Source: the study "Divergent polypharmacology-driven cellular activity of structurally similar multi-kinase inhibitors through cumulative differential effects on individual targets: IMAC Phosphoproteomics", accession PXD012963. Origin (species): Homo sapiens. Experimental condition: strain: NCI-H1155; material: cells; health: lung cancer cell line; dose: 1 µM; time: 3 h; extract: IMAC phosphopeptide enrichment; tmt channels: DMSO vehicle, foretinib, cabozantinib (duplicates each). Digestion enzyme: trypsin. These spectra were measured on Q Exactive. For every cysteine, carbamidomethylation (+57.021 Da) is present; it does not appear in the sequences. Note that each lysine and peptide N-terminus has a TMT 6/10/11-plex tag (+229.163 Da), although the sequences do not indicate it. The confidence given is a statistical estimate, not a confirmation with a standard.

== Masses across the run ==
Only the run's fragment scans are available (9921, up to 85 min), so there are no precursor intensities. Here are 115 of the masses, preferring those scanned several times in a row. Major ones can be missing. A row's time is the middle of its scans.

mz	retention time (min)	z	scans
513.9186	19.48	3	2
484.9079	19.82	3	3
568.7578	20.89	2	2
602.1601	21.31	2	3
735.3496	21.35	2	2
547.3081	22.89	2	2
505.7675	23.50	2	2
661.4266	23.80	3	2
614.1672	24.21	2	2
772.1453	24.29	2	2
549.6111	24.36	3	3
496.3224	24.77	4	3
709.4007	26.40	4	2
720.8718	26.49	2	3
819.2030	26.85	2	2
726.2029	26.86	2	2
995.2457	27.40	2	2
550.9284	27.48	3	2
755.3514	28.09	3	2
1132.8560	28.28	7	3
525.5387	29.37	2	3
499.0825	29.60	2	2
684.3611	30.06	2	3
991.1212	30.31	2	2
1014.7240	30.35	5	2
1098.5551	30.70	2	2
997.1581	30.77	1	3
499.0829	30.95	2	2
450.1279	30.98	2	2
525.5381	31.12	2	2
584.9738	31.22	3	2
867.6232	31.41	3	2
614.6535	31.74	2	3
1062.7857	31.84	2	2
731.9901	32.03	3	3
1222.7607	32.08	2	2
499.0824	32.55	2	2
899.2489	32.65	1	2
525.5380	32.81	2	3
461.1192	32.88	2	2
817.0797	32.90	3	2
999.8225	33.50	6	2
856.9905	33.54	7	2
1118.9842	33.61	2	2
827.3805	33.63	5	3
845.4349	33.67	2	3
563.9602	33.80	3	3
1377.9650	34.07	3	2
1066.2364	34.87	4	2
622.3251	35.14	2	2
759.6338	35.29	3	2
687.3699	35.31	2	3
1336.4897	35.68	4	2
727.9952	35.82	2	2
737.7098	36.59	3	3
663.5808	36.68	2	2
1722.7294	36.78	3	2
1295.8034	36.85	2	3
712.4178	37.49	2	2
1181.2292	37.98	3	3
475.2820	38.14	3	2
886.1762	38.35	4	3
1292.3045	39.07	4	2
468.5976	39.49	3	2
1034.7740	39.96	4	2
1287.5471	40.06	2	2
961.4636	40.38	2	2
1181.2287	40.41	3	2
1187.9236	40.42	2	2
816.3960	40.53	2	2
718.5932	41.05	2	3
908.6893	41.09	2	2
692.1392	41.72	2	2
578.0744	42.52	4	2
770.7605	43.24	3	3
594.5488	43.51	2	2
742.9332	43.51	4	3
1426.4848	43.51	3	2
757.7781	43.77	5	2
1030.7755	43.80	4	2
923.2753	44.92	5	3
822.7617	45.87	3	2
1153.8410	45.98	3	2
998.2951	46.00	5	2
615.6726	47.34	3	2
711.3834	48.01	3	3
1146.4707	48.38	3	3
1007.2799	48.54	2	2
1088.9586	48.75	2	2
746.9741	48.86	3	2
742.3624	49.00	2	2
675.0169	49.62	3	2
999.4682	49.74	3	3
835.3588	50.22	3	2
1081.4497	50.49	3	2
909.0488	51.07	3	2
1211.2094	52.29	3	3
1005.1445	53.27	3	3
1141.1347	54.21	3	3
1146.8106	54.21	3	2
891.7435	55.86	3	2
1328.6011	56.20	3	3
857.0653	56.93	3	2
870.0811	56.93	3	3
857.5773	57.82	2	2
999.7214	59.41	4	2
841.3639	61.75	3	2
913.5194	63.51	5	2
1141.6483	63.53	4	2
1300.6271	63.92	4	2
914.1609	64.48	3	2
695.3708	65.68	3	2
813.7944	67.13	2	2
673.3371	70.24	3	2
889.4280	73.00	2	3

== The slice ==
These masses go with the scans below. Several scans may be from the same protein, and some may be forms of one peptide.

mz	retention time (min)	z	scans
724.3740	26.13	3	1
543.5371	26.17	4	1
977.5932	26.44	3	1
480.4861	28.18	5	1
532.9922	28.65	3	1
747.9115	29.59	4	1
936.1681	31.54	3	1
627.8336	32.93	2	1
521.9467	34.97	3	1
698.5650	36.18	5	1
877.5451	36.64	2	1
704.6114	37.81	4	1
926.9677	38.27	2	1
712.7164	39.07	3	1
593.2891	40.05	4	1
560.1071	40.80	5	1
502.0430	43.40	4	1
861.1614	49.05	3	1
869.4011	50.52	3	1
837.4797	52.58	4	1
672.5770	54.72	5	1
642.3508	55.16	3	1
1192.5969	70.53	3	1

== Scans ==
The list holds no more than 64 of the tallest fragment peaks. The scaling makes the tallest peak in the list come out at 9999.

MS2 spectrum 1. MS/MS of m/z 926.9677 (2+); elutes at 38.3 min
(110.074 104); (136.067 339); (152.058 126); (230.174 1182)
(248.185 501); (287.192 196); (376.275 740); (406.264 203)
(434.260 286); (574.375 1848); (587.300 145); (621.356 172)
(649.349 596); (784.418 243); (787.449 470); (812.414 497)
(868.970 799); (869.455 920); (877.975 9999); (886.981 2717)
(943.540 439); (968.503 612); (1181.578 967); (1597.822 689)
Peak labels: 287.192 [b1], 376.275 [y1], 406.264 [a2], 434.260 [b2], 574.375 [y3], 621.356 [a4], 649.349 [b4], 784.418 [a5], 787.449 [y6-H3PO4], 812.414 [b5], 877.975 [prec-H3PO4^2], 943.540 [y8-H3PO4], 968.503 [b7], 1181.578 [b10-H3PO4]
Potential peptides:
- GFSQYGVSGS[+79.9663]PTK (prob. 85%)
- GFSQYGVS[+79.9663]GSPTK (prob. 10%)
Positional isomers that this scan does not fully resolve.
Source protein: GATOR2 complex protein MIOS (MIOS, Q9NXC5)

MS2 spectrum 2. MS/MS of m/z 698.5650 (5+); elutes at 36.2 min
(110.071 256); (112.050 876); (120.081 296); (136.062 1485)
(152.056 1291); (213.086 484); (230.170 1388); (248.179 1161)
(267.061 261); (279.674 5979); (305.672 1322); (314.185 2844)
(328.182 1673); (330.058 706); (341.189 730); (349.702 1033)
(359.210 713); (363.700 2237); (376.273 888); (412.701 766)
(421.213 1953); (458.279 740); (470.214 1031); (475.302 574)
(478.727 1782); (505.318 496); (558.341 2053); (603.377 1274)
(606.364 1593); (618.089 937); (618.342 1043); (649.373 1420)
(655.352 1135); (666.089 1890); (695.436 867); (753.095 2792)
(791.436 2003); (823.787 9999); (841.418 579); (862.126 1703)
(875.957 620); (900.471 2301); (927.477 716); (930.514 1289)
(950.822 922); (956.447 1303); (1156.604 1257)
Peak labels: 230.170 [tag ion], 359.210 [b1], 376.273 [y1], 458.279 [b2], 505.318 [y2], 603.377 [y6^2], 606.364 [y3], 695.436 [y8^2], 753.095 [y15^3], 791.436 [y16^3], 823.787 [y17^3], 841.418 [b6-CH4SO], 862.126 [y18^3], 900.471 [y19^3], 930.514 [y12^2], 956.447 [b7-CH4SO]
Potential peptides:
- EVM[+15.9949]NADDPDLQRPDEEAIKEITEK (prob. 99%)
Source protein: SNW domain-containing protein 1 (SNW1, Q13573)

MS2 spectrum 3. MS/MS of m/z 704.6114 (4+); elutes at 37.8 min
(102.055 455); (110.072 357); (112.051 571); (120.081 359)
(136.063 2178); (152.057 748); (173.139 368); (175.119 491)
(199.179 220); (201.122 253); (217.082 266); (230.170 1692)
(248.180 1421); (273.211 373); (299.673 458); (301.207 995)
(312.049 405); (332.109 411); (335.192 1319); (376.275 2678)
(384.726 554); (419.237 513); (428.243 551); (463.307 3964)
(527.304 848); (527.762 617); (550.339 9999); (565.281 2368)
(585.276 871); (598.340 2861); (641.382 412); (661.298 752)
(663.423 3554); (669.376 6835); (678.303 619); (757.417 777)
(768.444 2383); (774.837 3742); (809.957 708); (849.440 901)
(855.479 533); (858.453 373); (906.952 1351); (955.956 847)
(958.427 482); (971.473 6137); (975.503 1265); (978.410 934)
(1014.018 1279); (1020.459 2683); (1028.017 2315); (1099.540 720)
Peak labels: 102.055 [imm(E)], 201.122 [int. LS], 217.082 [int. SE], 230.170 [tag ion], 273.211 [a1], 301.207 [b1], 332.109 [int. SED], 376.275 [y1], 463.307 [y2], 527.304 [b3], 550.339 [y3], 598.340 [b4], 641.382 [a5], 663.423 [y4], 669.376 [b5], 757.417 [b11^2], 768.444 [b6], 809.957 [y11-H3PO4^2], 849.440 [b13-H3PO4^2], 855.479 [b7], 906.952 [b14-H3PO4^2], 971.473 [b15-H3PO4^2], 975.503 [y14-H3PO4^2], 1020.459 [b15^2], 1028.017 [b16-H3PO4^2], 1099.540 [b9]
Potential peptides:
- APEAAVSEDGKS[+79.9663]DDELLSSK (prob. 99%)
Source protein: Neuron navigator 1 (NAV1, Q8NEY1)

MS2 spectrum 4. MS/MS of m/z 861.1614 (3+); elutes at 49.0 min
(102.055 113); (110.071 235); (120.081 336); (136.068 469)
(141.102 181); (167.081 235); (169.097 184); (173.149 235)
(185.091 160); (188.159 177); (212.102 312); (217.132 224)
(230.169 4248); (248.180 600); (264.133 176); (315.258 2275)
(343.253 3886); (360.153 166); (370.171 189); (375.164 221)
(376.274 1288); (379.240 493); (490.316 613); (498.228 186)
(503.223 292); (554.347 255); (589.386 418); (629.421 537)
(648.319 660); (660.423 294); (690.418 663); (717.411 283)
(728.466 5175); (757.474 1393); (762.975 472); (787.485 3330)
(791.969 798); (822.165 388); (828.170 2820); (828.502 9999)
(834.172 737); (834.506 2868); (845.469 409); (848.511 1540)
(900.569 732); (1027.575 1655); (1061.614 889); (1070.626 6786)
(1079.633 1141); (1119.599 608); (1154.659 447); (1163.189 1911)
Peak labels: 167.081 [int. PS-H2O], 185.091 [int. PS], 212.102 [int. PN], 230.169 [tag ion], 315.258 [a1], 343.253 [b1], 375.164 [int. PNY], 376.274 [y1], 490.316 [y2], 503.223 [int. PNYQ], 554.347 [b3], 629.421 [y7^2], 717.411 [b4], 728.466 [y9^2], 762.975 [y10-H3PO4^2], 787.485 [y5], 791.969 [b10-H3PO4^2], 828.170 [prec-H3PO4^3], 828.502 [prec-H3PO4^3 M+1], 845.469 [b5], 848.511 [b11-H3PO4^2], 900.569 [y6], 1027.575 [b7-H3PO4], 1070.626 [y15-H3PO4^2]
Potential peptides:
- IPNYQLS[+79.9663]PTKLPSINK with an M+1 precursor (prob. 99%)
Source protein: Nibrin (NBN, O60934)

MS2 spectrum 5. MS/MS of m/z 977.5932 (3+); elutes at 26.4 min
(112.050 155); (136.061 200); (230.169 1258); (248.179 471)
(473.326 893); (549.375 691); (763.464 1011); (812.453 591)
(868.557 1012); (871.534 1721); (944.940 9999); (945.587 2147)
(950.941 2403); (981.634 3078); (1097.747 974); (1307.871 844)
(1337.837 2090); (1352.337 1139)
Peak labels: 230.169 [tag ion], 473.326 [y2], 549.375 [y6^2], 763.464 [b8-H3PO4^2], 812.453 [b8^2], 871.534 [b4-H3PO4], 944.940 [prec-H3PO4^3], 981.634 [y12^2], 1097.747 [y6], 1307.871 [y8]
Potential peptides:
- TNKS[+79.9663]PEAKPLPGKLPK (prob. 85%)
Source protein: 28S rRNA (cytosine(4447)-C(5))-methyltransferase (NOP2, P46087)

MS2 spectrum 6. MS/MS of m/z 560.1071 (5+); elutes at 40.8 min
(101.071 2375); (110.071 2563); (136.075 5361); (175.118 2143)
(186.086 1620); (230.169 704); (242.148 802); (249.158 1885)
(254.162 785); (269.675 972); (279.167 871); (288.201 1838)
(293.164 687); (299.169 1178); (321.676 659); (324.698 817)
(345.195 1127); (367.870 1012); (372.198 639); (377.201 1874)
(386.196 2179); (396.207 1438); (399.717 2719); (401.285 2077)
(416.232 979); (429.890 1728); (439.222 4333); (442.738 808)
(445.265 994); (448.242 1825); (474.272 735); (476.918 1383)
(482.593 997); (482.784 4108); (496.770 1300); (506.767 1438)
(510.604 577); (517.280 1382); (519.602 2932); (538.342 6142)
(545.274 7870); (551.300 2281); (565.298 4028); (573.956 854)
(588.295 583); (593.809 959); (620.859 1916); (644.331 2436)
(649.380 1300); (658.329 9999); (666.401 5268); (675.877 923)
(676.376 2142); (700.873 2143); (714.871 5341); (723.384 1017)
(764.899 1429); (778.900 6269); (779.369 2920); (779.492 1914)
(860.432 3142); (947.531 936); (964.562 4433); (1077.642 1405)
Peak labels: 101.071 [imm(Q)], 110.071 [imm(H)], 136.075 [imm(Y)], 175.118 [y1], 186.086 [int. GQ], 230.169 [tag ion], 242.148 [int. LQ], 254.162 [int. PR], 269.675 [y4^2], 288.201 [y2], 299.169 [int. LGQ], 345.195 [b1], 377.201 [b8^3], 396.207 [b9^3], 399.717 [b5^2], 401.285 [y3], 416.232 [b2], 439.222 [b10^3], 448.242 [b6^2], 474.272 [y8-NH3^2], 476.918 [b11^3], 482.784 [y8^2], 496.770 [b7^2], 517.280 [a3], 519.602 [b12^3], 538.342 [y4], 545.274 [b3], 565.298 [b8^2], 573.956 [b13^3], 593.809 [b9^2], 620.859 [y10^2], 649.380 [y5-NH3], 658.329 [b10^2], 666.401 [y5], 676.376 [y11-NH3^2], 714.871 [b11^2], 778.900 [b12^2], 860.432 [b13^2], 947.531 [y8-NH3], 964.562 [y8], 1077.642 [y9]
Potential peptides:
- DAEPRPPHGELQYLGQIQHILR (prob. 99%)
Source protein: Thymidylate synthase (TYMS, P04818)

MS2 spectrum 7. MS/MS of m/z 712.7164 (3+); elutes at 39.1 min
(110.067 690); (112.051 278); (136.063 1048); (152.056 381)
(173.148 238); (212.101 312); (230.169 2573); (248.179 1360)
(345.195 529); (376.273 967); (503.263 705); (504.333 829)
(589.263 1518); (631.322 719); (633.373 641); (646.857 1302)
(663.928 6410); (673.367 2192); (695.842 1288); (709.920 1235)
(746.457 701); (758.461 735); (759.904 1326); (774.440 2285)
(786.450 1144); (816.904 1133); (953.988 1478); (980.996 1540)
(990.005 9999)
Peak labels: 230.169 [tag ion], 345.195 [b1], 376.273 [y1], 504.333 [y2], 589.263 [b3], 631.322 [b6^2], 633.373 [y3], 695.842 [b7^2], 709.920 [y7^2], 746.457 [y4], 774.440 [y8^2], 816.904 [b9^2]
Potential peptides:
- DEDEWKELEQK (prob. 99%)
Source protein: Protein CDV3 homolog (CDV3, Q9UKY7)

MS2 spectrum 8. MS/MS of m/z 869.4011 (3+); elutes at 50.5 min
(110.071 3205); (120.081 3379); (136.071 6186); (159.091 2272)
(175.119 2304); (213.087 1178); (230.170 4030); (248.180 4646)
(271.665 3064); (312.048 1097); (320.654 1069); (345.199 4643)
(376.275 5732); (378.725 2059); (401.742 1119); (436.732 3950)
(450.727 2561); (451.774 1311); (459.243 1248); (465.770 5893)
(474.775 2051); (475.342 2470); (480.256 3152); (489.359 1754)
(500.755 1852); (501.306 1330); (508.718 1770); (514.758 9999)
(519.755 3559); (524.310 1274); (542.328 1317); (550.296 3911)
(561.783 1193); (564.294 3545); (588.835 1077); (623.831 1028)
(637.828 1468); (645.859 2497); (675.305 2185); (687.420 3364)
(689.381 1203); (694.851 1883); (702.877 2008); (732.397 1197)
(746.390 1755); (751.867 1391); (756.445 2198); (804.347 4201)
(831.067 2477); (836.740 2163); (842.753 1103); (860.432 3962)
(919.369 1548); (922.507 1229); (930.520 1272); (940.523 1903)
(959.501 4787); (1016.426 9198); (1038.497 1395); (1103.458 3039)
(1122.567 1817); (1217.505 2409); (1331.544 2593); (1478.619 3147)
Peak labels: 120.081 [imm(F)], 175.119 [y1], 213.087 [int. PD], 230.170 [tag ion], 271.665 [b3-H3PO4^2], 320.654 [b3^2], 345.199 [b4-H3PO4^2], 401.742 [b5-H3PO4^2], 450.727 [b5^2], 465.770 [b6-H3PO4^2], 508.718 [y8^2], 514.758 [b6^2], 542.328 [b3-H3PO4], 564.294 [b7^2], 588.835 [b8-H3PO4^2], 637.828 [b8^2], 645.859 [b9-H3PO4^2], 675.305 [y5], 689.381 [b4-H3PO4], 694.851 [b9^2], 702.877 [b10-H3PO4^2], 746.390 [b11-H3PO4^2], 751.867 [b10^2], 804.347 [y6], 919.369 [y7], 930.520 [b6-H3PO4], 1016.426 [y8], 1103.458 [y9], 1217.505 [y10], 1331.544 [y11], 1478.619 [y12]
Potential peptides:
- RSS[+79.9663]FLQVFNNSPDESSYYR with an M+1 precursor (prob. 65%)
- RS[+79.9663]SFLQVFNNSPDESSYYR with an M+1 precursor (prob. 30%)
Positional isomers that this scan does not fully resolve.
Source protein: Protein transport protein Sec23A (SEC23A, Q15436)

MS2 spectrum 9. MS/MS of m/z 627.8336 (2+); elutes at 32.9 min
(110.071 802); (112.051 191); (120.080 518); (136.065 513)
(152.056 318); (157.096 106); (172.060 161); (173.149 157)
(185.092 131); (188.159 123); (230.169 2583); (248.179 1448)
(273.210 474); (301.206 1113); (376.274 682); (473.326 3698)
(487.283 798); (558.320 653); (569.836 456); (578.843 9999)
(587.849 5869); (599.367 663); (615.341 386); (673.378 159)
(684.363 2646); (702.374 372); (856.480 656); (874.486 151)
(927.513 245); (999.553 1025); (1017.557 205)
Peak labels: 230.169 [tag ion], 273.210 [a1], 301.206 [b1], 376.274 [y1], 473.326 [y2], 487.283 [b2], 558.320 [b3], 578.843 [prec-H3PO4^2], 599.367 [y4-H3PO4], 615.341 [b4], 684.363 [b5-H3PO4], 856.480 [y6-H3PO4]
Potential peptides:
- AWAGS[+79.9663]PK (prob. 99%)
Source protein: D-3-phosphoglycerate dehydrogenase (PHGDH, O43175)

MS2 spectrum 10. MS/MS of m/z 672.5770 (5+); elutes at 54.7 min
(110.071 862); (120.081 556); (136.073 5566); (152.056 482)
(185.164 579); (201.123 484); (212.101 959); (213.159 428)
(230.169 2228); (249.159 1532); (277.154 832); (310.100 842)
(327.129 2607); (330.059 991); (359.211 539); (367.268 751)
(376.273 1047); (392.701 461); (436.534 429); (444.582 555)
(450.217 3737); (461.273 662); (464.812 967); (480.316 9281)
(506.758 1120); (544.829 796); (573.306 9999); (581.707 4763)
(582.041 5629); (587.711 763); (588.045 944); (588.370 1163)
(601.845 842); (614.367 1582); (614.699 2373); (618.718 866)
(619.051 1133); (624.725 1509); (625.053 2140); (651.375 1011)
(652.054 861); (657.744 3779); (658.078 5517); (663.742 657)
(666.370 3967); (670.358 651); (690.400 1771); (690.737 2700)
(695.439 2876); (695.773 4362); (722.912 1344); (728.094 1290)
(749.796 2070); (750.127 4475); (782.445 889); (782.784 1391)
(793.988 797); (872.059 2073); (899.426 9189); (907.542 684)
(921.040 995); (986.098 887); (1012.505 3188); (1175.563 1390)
Peak labels: 120.081 [imm(F)], 136.073 [imm(Y)], 185.164 [int. IV-CO], 212.101 [int. PN], 213.159 [int. IV], 230.169 [tag ion], 249.159 [int. LY-CO], 277.154 [int. LY], 327.129 [int. DPN], 359.211 [b1], 367.268 [y2^2], 376.273 [y1], 480.316 [y4^2], 573.306 [b3], 614.367 [y9^3], 614.699 [y9^3 M+1], 670.358 [b4], 690.400 [y11^3], 690.737 [y11^3 M+1], 728.094 [y12^3], 782.445 [y13^3], 782.784 [y13^3 M+1], 872.059 [y9-H3PO4^2], 899.426 [b6], 921.040 [y9^2], 986.098 [y11-H3PO4^2], 1012.505 [b7], 1175.563 [b8]
Potential peptides:
- EVDPNDLYIVEPLKFS[+79.9663]PEKK with an M+2 precursor (prob. 99%)
Source protein: SUN domain-containing ossification factor (SUCO, Q9UBS9)

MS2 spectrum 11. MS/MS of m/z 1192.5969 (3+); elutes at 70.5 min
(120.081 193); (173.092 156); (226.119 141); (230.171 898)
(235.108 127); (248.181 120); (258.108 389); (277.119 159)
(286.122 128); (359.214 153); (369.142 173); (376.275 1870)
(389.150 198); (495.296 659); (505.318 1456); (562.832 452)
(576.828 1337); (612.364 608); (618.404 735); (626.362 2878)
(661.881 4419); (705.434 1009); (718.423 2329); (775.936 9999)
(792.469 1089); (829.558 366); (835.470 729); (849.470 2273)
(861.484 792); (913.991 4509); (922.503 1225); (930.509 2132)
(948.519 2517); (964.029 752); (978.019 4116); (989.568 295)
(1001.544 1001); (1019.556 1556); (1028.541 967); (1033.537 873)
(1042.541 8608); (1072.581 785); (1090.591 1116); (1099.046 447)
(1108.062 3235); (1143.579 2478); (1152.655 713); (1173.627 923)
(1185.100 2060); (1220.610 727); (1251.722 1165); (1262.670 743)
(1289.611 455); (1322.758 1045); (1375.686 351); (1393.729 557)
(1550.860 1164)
Peak labels: 120.081 [imm(F)], 173.092 [int. AT], 230.171 [tag ion], 258.108 [int. EQ], 277.119 [int. FE], 359.214 [b1], 376.275 [y1], 389.150 [int. QEM], 495.296 [b4^2], 505.318 [y2], 576.828 [b5^2], 618.404 [y3], 626.362 [b6^2], 661.881 [b7^2], 705.434 [y4], 718.423 [b8^2], 775.936 [b9^2], 792.469 [y5], 829.558 [b3], 849.470 [b10^2], 861.484 [y6-H3PO4], 913.991 [b11^2], 948.519 [y7-H3PO4], 978.019 [b12^2], 1019.556 [y8-H3PO4], 1033.537 [b13-H2O^2], 1042.541 [b13^2], 1090.591 [y9-H3PO4], 1108.062 [b14^2], 1143.579 [b15^2], 1152.655 [b5], 1185.100 [b16-H2O^2], 1220.610 [b17-H2O^2], 1251.722 [b6], 1262.670 [y11-H3PO4], 1289.611 [y10], 1322.758 [b7], 1393.729 [y12-H3PO4], 1550.860 [b9]
Potential peptides:
- EKLCYVALDFEQEMATAASS[+79.9663]SSLEK with an M+1 precursor (prob. 80%)
- EKLCYVALDFEQEMATAAS[+79.9663]SSSLEK with an M+1 precursor (prob. 15%)
Positional isomers that this scan does not fully resolve.
Source protein: Actin, cytoplasmic 2 (ACTG1, P63261) (or a close relative)

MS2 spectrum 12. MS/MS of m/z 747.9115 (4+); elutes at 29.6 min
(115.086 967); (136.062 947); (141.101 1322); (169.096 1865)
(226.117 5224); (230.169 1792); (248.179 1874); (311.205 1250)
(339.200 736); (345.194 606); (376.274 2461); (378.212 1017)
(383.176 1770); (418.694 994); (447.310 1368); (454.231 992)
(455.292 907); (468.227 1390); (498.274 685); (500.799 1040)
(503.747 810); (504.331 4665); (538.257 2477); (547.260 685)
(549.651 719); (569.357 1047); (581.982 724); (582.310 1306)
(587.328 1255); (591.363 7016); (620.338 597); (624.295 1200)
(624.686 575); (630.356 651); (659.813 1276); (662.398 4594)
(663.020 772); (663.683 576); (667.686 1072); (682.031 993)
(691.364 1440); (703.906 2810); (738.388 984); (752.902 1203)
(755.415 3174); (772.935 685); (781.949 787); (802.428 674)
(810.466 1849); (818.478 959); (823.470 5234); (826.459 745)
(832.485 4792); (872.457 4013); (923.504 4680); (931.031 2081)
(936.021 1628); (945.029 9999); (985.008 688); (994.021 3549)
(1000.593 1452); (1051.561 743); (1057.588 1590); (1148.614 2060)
Peak labels: 141.101 [int. PA-CO], 169.096 [int. PA], 226.117 [int. PQ], 230.169 [tag ion], 339.200 [int. PAGL], 345.194 [b1], 376.274 [y1], 447.310 [y2], 500.799 [y9^2], 504.331 [y3], 569.357 [b6-H3PO4^2], 591.363 [y4], 662.398 [y5], 663.020 [b14^3], 703.906 [b9-H3PO4^2], 752.902 [b9^2], 781.949 [b11-H3PO4^2], 802.428 [b10^2], 832.485 [b12-H3PO4^2], 872.457 [b12-H2O^2], 945.029 [b14-H3PO4^2], 985.008 [b14-H2O^2], 994.021 [b14^2], 1000.593 [y9], 1057.588 [b17-H3PO4^2]
Potential peptides:
- DKRPLS[+79.9663]GPDVGTPQPAGLASGAK with an M+2 precursor (prob. 99%)
Source protein: Serine/threonine-protein kinase PAK 4 (PAK4, O96013)

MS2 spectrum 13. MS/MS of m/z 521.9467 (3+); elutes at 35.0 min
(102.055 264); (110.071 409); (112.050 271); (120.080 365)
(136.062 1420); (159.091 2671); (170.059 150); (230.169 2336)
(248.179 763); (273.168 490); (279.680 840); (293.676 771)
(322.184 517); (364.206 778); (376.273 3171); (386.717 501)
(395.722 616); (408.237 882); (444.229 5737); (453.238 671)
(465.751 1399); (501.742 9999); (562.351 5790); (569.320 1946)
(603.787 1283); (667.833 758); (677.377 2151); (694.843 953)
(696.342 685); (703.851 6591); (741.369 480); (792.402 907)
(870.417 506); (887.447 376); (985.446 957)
Peak labels: 102.055 [imm(E)], 159.091 [imm(W)], 230.169 [tag ion], 273.168 [y2-NH3^2], 293.676 [b3^2], 376.273 [y1], 386.717 [b4^2], 444.229 [b5^2], 501.742 [b6^2], 562.351 [y2], 569.320 [b3-NH3], 677.377 [y3], 792.402 [y4], 870.417 [b5-NH3], 887.447 [b5], 985.446 [b6-NH3]
Potential peptides:
- AREWDDWK (prob. 99%)
Source protein: Immunoglobulin-binding protein 1 family member C (IGBP1C, A0A1W2PR95) (or a close relative)

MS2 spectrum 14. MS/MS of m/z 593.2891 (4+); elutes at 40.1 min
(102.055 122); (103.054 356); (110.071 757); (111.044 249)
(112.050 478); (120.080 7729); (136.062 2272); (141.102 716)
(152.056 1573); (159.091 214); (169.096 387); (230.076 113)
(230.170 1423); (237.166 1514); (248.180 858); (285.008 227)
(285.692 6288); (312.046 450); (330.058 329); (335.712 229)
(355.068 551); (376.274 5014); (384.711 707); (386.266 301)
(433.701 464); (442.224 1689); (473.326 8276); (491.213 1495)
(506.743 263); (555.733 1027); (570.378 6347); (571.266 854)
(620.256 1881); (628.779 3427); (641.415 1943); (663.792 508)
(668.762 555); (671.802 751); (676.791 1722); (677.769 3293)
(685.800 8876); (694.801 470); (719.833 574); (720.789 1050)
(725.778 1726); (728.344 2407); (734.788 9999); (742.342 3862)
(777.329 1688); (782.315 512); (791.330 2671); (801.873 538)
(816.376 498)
Peak labels: 102.055 [imm(E)], 120.080 [imm(F)], 141.102 [int. AP-CO], 169.096 [int. AP], 230.076 [int. DN], 230.170 [tag ion], 237.166 [y2^2], 285.692 [y3^2], 376.274 [y1], 384.711 [b5-H3PO4^2], 386.266 [b1], 433.701 [b5^2], 442.224 [b6-H3PO4^2], 473.326 [y2], 491.213 [b6^2], 506.743 [b7-H3PO4^2], 555.733 [b7^2], 570.378 [y3], 571.266 [b8-H3PO4^2], 620.256 [b8^2], 628.779 [b9-H3PO4^2], 641.415 [y4], 668.762 [b9-H2O^2], 677.769 [b9^2], 685.800 [b10-H3PO4^2], 725.778 [b10-H2O^2], 734.788 [b10^2], 742.342 [b11-H3PO4^2], 791.330 [b11^2]
Potential peptides:
- RT[+79.9663]PSDDEEDNLFAPPK with an M+1 precursor (prob. 60%)
- RTPS[+79.9663]DDEEDNLFAPPK with an M+1 precursor (prob. 40%)
Positional isomers that this scan does not fully resolve.
Source protein: WASH complex subunit 2A (WASHC2A, Q641Q2) (or a close relative)

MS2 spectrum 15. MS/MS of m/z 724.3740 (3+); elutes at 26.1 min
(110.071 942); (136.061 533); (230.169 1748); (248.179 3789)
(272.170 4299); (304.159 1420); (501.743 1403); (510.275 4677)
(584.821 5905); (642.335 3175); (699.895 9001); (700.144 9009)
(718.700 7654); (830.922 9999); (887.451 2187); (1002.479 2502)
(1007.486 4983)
Peak labels: 110.071 [imm(H)], 230.169 [tag ion], 272.170 [y2], 501.743 [b6^2], 510.275 [y4], 584.821 [y7^2], 642.335 [y8^2], 830.922 [b9^2], 887.451 [b5], 1002.479 [b6]
Potential peptides:
- AREWDDWKDTHPR with an M+1 precursor (prob. 85%)
Source protein: Immunoglobulin-binding protein 1 family member C (IGBP1C, A0A1W2PR95) (or a close relative)

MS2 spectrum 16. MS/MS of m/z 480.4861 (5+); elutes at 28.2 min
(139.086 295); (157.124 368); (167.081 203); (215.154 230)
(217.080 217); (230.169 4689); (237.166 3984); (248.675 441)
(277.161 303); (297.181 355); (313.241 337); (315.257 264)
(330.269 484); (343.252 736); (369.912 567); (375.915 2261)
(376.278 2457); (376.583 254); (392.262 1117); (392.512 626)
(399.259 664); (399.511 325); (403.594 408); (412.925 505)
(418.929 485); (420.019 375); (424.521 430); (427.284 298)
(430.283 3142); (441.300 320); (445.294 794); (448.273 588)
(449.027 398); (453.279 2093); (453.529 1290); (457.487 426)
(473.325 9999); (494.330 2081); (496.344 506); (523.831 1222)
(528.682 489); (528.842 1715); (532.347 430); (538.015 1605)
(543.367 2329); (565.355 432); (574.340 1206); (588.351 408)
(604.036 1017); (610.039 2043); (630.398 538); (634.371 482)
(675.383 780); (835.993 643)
Peak labels: 217.080 [int. TD], 230.169 [tag ion], 237.166 [y2^2], 315.257 [a1], 343.252 [b1], 427.284 [int. SK-H2O], 430.283 [b2], 445.294 [int. SK], 473.325 [y2], 494.330 [b5^2], 523.831 [y5^2], 528.842 [b6-H3PO4^2], 543.367 [b3], 565.355 [y6-H2O^2], 574.340 [int. KTD], 588.351 [y3], 630.398 [b4], 675.383 [int. TKTD]
Potential peptides:
- ISLSKS[+79.9663]PTKTDPK (prob. 90%)
- ISLSKSPT[+79.9663]KTDPK (prob. 5%)
Positional isomers that this scan does not fully resolve.
Source protein: DBIRD complex subunit ZNF326 (ZNF326, Q5BKZ1)

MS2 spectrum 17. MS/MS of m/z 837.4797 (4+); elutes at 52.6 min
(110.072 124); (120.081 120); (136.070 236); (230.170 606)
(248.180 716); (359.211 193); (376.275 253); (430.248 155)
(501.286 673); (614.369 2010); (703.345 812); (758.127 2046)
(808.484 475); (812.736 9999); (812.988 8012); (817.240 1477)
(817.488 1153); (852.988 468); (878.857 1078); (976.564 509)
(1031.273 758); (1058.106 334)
Peak labels: 230.170 [tag ion], 359.211 [b1], 376.275 [y1], 430.248 [b2], 501.286 [b3], 614.369 [b4], 758.127 [y14^3], 812.736 [prec-H3PO4^4], 812.988 [prec-H3PO4^4 M+1], 852.988 [y11^2], 976.564 [b8-H3PO4]
Potential peptides:
- EAALPPVS[+79.9663]PLKAALSEEELEKK with an M+1 precursor (prob. 85%)
Source protein: Eukaryotic translation initiation factor 4 gamma 1 (EIF4G1, Q04637)

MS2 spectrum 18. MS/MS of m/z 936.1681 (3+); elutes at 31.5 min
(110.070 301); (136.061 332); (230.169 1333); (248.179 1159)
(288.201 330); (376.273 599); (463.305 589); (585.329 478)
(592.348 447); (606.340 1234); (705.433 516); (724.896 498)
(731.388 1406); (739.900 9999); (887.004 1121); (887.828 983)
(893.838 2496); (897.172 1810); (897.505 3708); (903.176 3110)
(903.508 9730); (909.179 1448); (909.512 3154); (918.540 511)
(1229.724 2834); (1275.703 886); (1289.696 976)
Peak labels: 230.169 [tag ion], 376.273 [y1], 463.305 [y2], 592.348 [y3], 606.340 [b9^2], 705.433 [y4], 739.900 [b12-H3PO4^2], 903.176 [prec-H3PO4^3], 903.508 [prec-H3PO4^3 M+1], 918.540 [y6], 1229.724 [y9]
Potential peptides:
- GRLPNNSSRPST[+79.9663]PTINVLESK with an M+1 precursor (prob. 80%)
- GRLPNNSSRPS[+79.9663]TPTINVLESK with an M+1 precursor (prob. 5%)
Positional isomers that this scan does not fully resolve.
Source protein: Histone-lysine N-methyltransferase EZH2 (EZH2, Q15910)

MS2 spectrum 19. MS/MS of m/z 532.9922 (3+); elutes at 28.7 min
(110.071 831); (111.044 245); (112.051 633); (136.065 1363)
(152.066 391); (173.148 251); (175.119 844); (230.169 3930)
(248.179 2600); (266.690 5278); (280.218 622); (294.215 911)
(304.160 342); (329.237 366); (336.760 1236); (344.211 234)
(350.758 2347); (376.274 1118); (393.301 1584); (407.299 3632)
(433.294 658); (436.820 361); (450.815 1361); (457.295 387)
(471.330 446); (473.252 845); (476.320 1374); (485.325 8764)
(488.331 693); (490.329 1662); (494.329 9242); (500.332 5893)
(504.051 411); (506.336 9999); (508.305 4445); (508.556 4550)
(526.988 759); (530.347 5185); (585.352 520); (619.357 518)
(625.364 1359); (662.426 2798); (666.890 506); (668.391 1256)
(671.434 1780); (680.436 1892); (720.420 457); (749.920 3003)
Peak labels: 230.169 [tag ion], 294.215 [b1^2], 350.758 [b2^2], 376.274 [y1], 407.299 [b3^2], 433.294 [y2], 450.815 [b4^2], 485.325 [b5-H3PO4^2], 500.332 [prec-H3PO4^3], 526.988 [prec-H2O^3], 530.347 [y3]
Potential peptides:
- KLLSS[+79.9663]PGK (prob. 95%)
Source protein: Electroneutral sodium bicarbonate exchanger 1 (SLC4A8, Q2Y0W8)

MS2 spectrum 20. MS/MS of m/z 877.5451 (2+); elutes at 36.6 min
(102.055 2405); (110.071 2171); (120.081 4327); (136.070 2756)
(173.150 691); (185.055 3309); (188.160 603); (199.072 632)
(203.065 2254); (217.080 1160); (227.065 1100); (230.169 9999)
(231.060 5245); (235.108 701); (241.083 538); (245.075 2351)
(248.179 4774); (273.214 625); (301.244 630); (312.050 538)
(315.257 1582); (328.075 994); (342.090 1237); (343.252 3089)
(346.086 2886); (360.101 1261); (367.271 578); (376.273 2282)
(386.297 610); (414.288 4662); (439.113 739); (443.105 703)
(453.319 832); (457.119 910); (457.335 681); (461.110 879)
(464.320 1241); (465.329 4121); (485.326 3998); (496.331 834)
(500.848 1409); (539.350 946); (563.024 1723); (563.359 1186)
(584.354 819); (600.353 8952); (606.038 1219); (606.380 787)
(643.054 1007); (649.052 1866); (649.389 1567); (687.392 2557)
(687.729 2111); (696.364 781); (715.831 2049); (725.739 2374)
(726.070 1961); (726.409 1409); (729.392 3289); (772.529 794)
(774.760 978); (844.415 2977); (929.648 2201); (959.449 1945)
Peak labels: no ion series assigned
Potential peptides: no reliable match

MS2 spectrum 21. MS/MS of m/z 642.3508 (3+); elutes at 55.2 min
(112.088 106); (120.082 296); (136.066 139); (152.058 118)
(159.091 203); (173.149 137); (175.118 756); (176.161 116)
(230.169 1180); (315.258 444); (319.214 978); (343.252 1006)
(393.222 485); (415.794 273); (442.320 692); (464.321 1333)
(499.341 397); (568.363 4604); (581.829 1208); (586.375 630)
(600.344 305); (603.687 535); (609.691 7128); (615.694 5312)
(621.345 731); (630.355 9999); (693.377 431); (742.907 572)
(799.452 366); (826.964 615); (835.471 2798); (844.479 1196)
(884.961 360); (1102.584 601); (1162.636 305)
Peak labels: 120.082 [imm(F)], 159.091 [imm(W)], 175.118 [y1], 230.169 [tag ion], 315.258 [a1], 343.252 [b1], 393.222 [y3], 442.320 [b2], 499.341 [b3], 568.363 [b4-H3PO4], 581.829 [y7^2], 609.691 [prec-H3PO4^3], 621.345 [y8-H2O^2], 630.355 [y8^2], 693.377 [y10-H3PO4^2], 742.907 [y11-H3PO4^2]
Potential peptides:
- LVGS[+79.9663]PPWKEAFR (prob. 99%)
Source protein: RPA-interacting protein (RPAIN, Q86UA6)

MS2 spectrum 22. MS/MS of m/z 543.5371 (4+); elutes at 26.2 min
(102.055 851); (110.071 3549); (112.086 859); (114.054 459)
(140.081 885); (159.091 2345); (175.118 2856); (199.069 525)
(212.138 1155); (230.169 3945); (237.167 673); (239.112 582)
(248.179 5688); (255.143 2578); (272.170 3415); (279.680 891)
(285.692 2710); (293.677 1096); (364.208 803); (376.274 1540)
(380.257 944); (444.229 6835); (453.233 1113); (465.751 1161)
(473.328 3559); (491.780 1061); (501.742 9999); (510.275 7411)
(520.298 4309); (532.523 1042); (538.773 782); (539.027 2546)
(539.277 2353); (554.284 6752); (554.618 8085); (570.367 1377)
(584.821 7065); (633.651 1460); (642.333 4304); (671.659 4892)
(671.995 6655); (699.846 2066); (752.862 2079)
Peak labels: 102.055 [imm(E)], 110.071 [imm(H)], 112.086 [imm(R-NH3)], 159.091 [imm(W)], 175.118 [y1], 230.169 [tag ion], 239.112 [int. TH], 255.143 [y2-NH3], 272.170 [y2], 293.677 [b3^2], 444.229 [b5^2], 491.780 [y6^2], 501.742 [b6^2], 510.275 [y4], 539.027 [prec-NH3^4], 539.277 [prec-NH3^4 M+1], 554.284 [b9^3], 554.618 [b9^3 M+1], 584.821 [y7^2], 633.651 [b11^3], 642.333 [y8^2], 699.846 [y9^2]
Potential peptides:
- AREWDDWKDTHPR with an M+1 precursor (prob. 99%)
Source protein: Immunoglobulin-binding protein 1 family member C (IGBP1C, A0A1W2PR95) (or a close relative)

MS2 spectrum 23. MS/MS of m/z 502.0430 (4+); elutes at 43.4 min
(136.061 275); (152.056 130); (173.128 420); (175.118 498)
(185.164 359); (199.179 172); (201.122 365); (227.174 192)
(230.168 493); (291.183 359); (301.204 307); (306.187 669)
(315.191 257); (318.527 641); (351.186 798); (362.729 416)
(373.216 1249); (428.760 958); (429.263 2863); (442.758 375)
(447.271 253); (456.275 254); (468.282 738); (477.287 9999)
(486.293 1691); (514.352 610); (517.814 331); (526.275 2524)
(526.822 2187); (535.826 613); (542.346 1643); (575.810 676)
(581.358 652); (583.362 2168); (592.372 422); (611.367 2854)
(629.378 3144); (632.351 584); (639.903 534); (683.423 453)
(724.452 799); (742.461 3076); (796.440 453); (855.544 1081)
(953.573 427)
Peak labels: 173.128 [int. IS-CO], 175.118 [y1], 199.179 [int. LI-CO], 201.122 [int. IS], 227.174 [int. LI], 230.168 [tag ion], 301.204 [b1], 351.186 [y7^3], 373.216 [y3], 428.760 [y6-H3PO4^2], 429.263 [b3], 477.287 [y7-H3PO4^2], 514.352 [a4], 526.275 [y7^2], 526.822 [y8-H3PO4^2], 542.346 [b4], 575.810 [y8^2], 583.362 [y9-H3PO4^2], 611.367 [b5-H2O], 629.378 [b5], 632.351 [y9^2], 639.903 [y10-H3PO4^2], 683.423 [y11-H3PO4^2], 724.452 [b6-H2O], 742.461 [b6], 855.544 [b7], 953.573 [y7-H3PO4]
Potential peptides:
- AAGISLIVPGKS[+79.9663]PTR (prob. 98%)
Source protein: Rap1 GTPase-activating protein 1 (RAP1GAP, P47736)

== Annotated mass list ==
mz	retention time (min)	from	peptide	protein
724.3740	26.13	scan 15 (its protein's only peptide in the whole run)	AREWDDWKDTHPR with an M+1 precursor	IGBP1C (or a close relative) (rests on one peptide)
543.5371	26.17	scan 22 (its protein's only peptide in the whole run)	AREWDDWKDTHPR with an M+1 precursor	IGBP1C (or a close relative) (rests on one peptide)
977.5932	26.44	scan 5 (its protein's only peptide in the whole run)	TNKS[+79.9663]PEAKPLPGKLPK	NOP2 (rests on one peptide)
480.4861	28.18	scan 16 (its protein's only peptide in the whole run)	ISLSKS[+79.9663]PTKTDPK (site uncertain)	ZNF326 (rests on one peptide)
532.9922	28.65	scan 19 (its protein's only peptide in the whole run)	KLLSS[+79.9663]PGK	SLC4A8 (rests on one peptide)
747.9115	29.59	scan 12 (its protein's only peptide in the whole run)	DKRPLS[+79.9663]GPDVGTPQPAGLASGAK with an M+2 precursor	PAK4 (rests on one peptide)
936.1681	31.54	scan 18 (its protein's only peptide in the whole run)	GRLPNNSSRPST[+79.9663]PTINVLESK with an M+1 precursor (site uncertain)	EZH2 (rests on one peptide)
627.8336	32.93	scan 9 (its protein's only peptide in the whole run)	AWAGS[+79.9663]PK	PHGDH (rests on one peptide)
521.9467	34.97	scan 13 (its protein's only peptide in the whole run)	AREWDDWK	IGBP1C (or a close relative) (rests on one peptide)
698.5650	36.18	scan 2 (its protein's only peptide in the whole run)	EVM[+15.9949]NADDPDLQRPDEEAIKEITEK	SNW1 (rests on one peptide)
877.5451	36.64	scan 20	unknown	-
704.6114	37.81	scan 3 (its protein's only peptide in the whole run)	APEAAVSEDGKS[+79.9663]DDELLSSK	NAV1 (rests on one peptide)
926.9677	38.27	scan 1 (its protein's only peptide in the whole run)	GFSQYGVSGS[+79.9663]PTK (site uncertain)	MIOS (rests on one peptide)
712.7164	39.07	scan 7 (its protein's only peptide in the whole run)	DEDEWKELEQK	CDV3 (rests on one peptide)
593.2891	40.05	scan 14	RT[+79.9663]PSDDEEDNLFAPPK with an M+1 precursor (site uncertain)	WASHC2A (or a close relative)
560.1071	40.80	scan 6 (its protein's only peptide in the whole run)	DAEPRPPHGELQYLGQIQHILR	TYMS (rests on one peptide)
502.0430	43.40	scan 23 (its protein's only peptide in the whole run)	AAGISLIVPGKS[+79.9663]PTR	RAP1GAP (rests on one peptide)
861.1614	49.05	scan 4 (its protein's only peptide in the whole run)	IPNYQLS[+79.9663]PTKLPSINK with an M+1 precursor	NBN (rests on one peptide)
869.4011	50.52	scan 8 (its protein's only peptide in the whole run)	RSS[+79.9663]FLQVFNNSPDESSYYR with an M+1 precursor (site uncertain)	SEC23A (rests on one peptide)
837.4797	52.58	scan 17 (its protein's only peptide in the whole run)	EAALPPVS[+79.9663]PLKAALSEEELEKK with an M+1 precursor	EIF4G1 (rests on one peptide)
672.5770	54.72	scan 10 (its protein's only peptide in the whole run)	EVDPNDLYIVEPLKFS[+79.9663]PEKK with an M+2 precursor	SUCO (rests on one peptide)
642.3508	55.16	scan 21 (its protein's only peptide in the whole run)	LVGS[+79.9663]PPWKEAFR	RPAIN (rests on one peptide)
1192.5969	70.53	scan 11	EKLCYVALDFEQEMATAASS[+79.9663]SSLEK with an M+1 precursor (site uncertain)	ACTG1 (or a close relative)

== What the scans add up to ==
- Scans 13, 15 and 22: 2 peptides of Immunoglobulin-binding protein 1 family member C (IGBP1C, A0A1W2PR95). These scans cover residues 319-331 of its 340 residues. Each could also come from a close relative.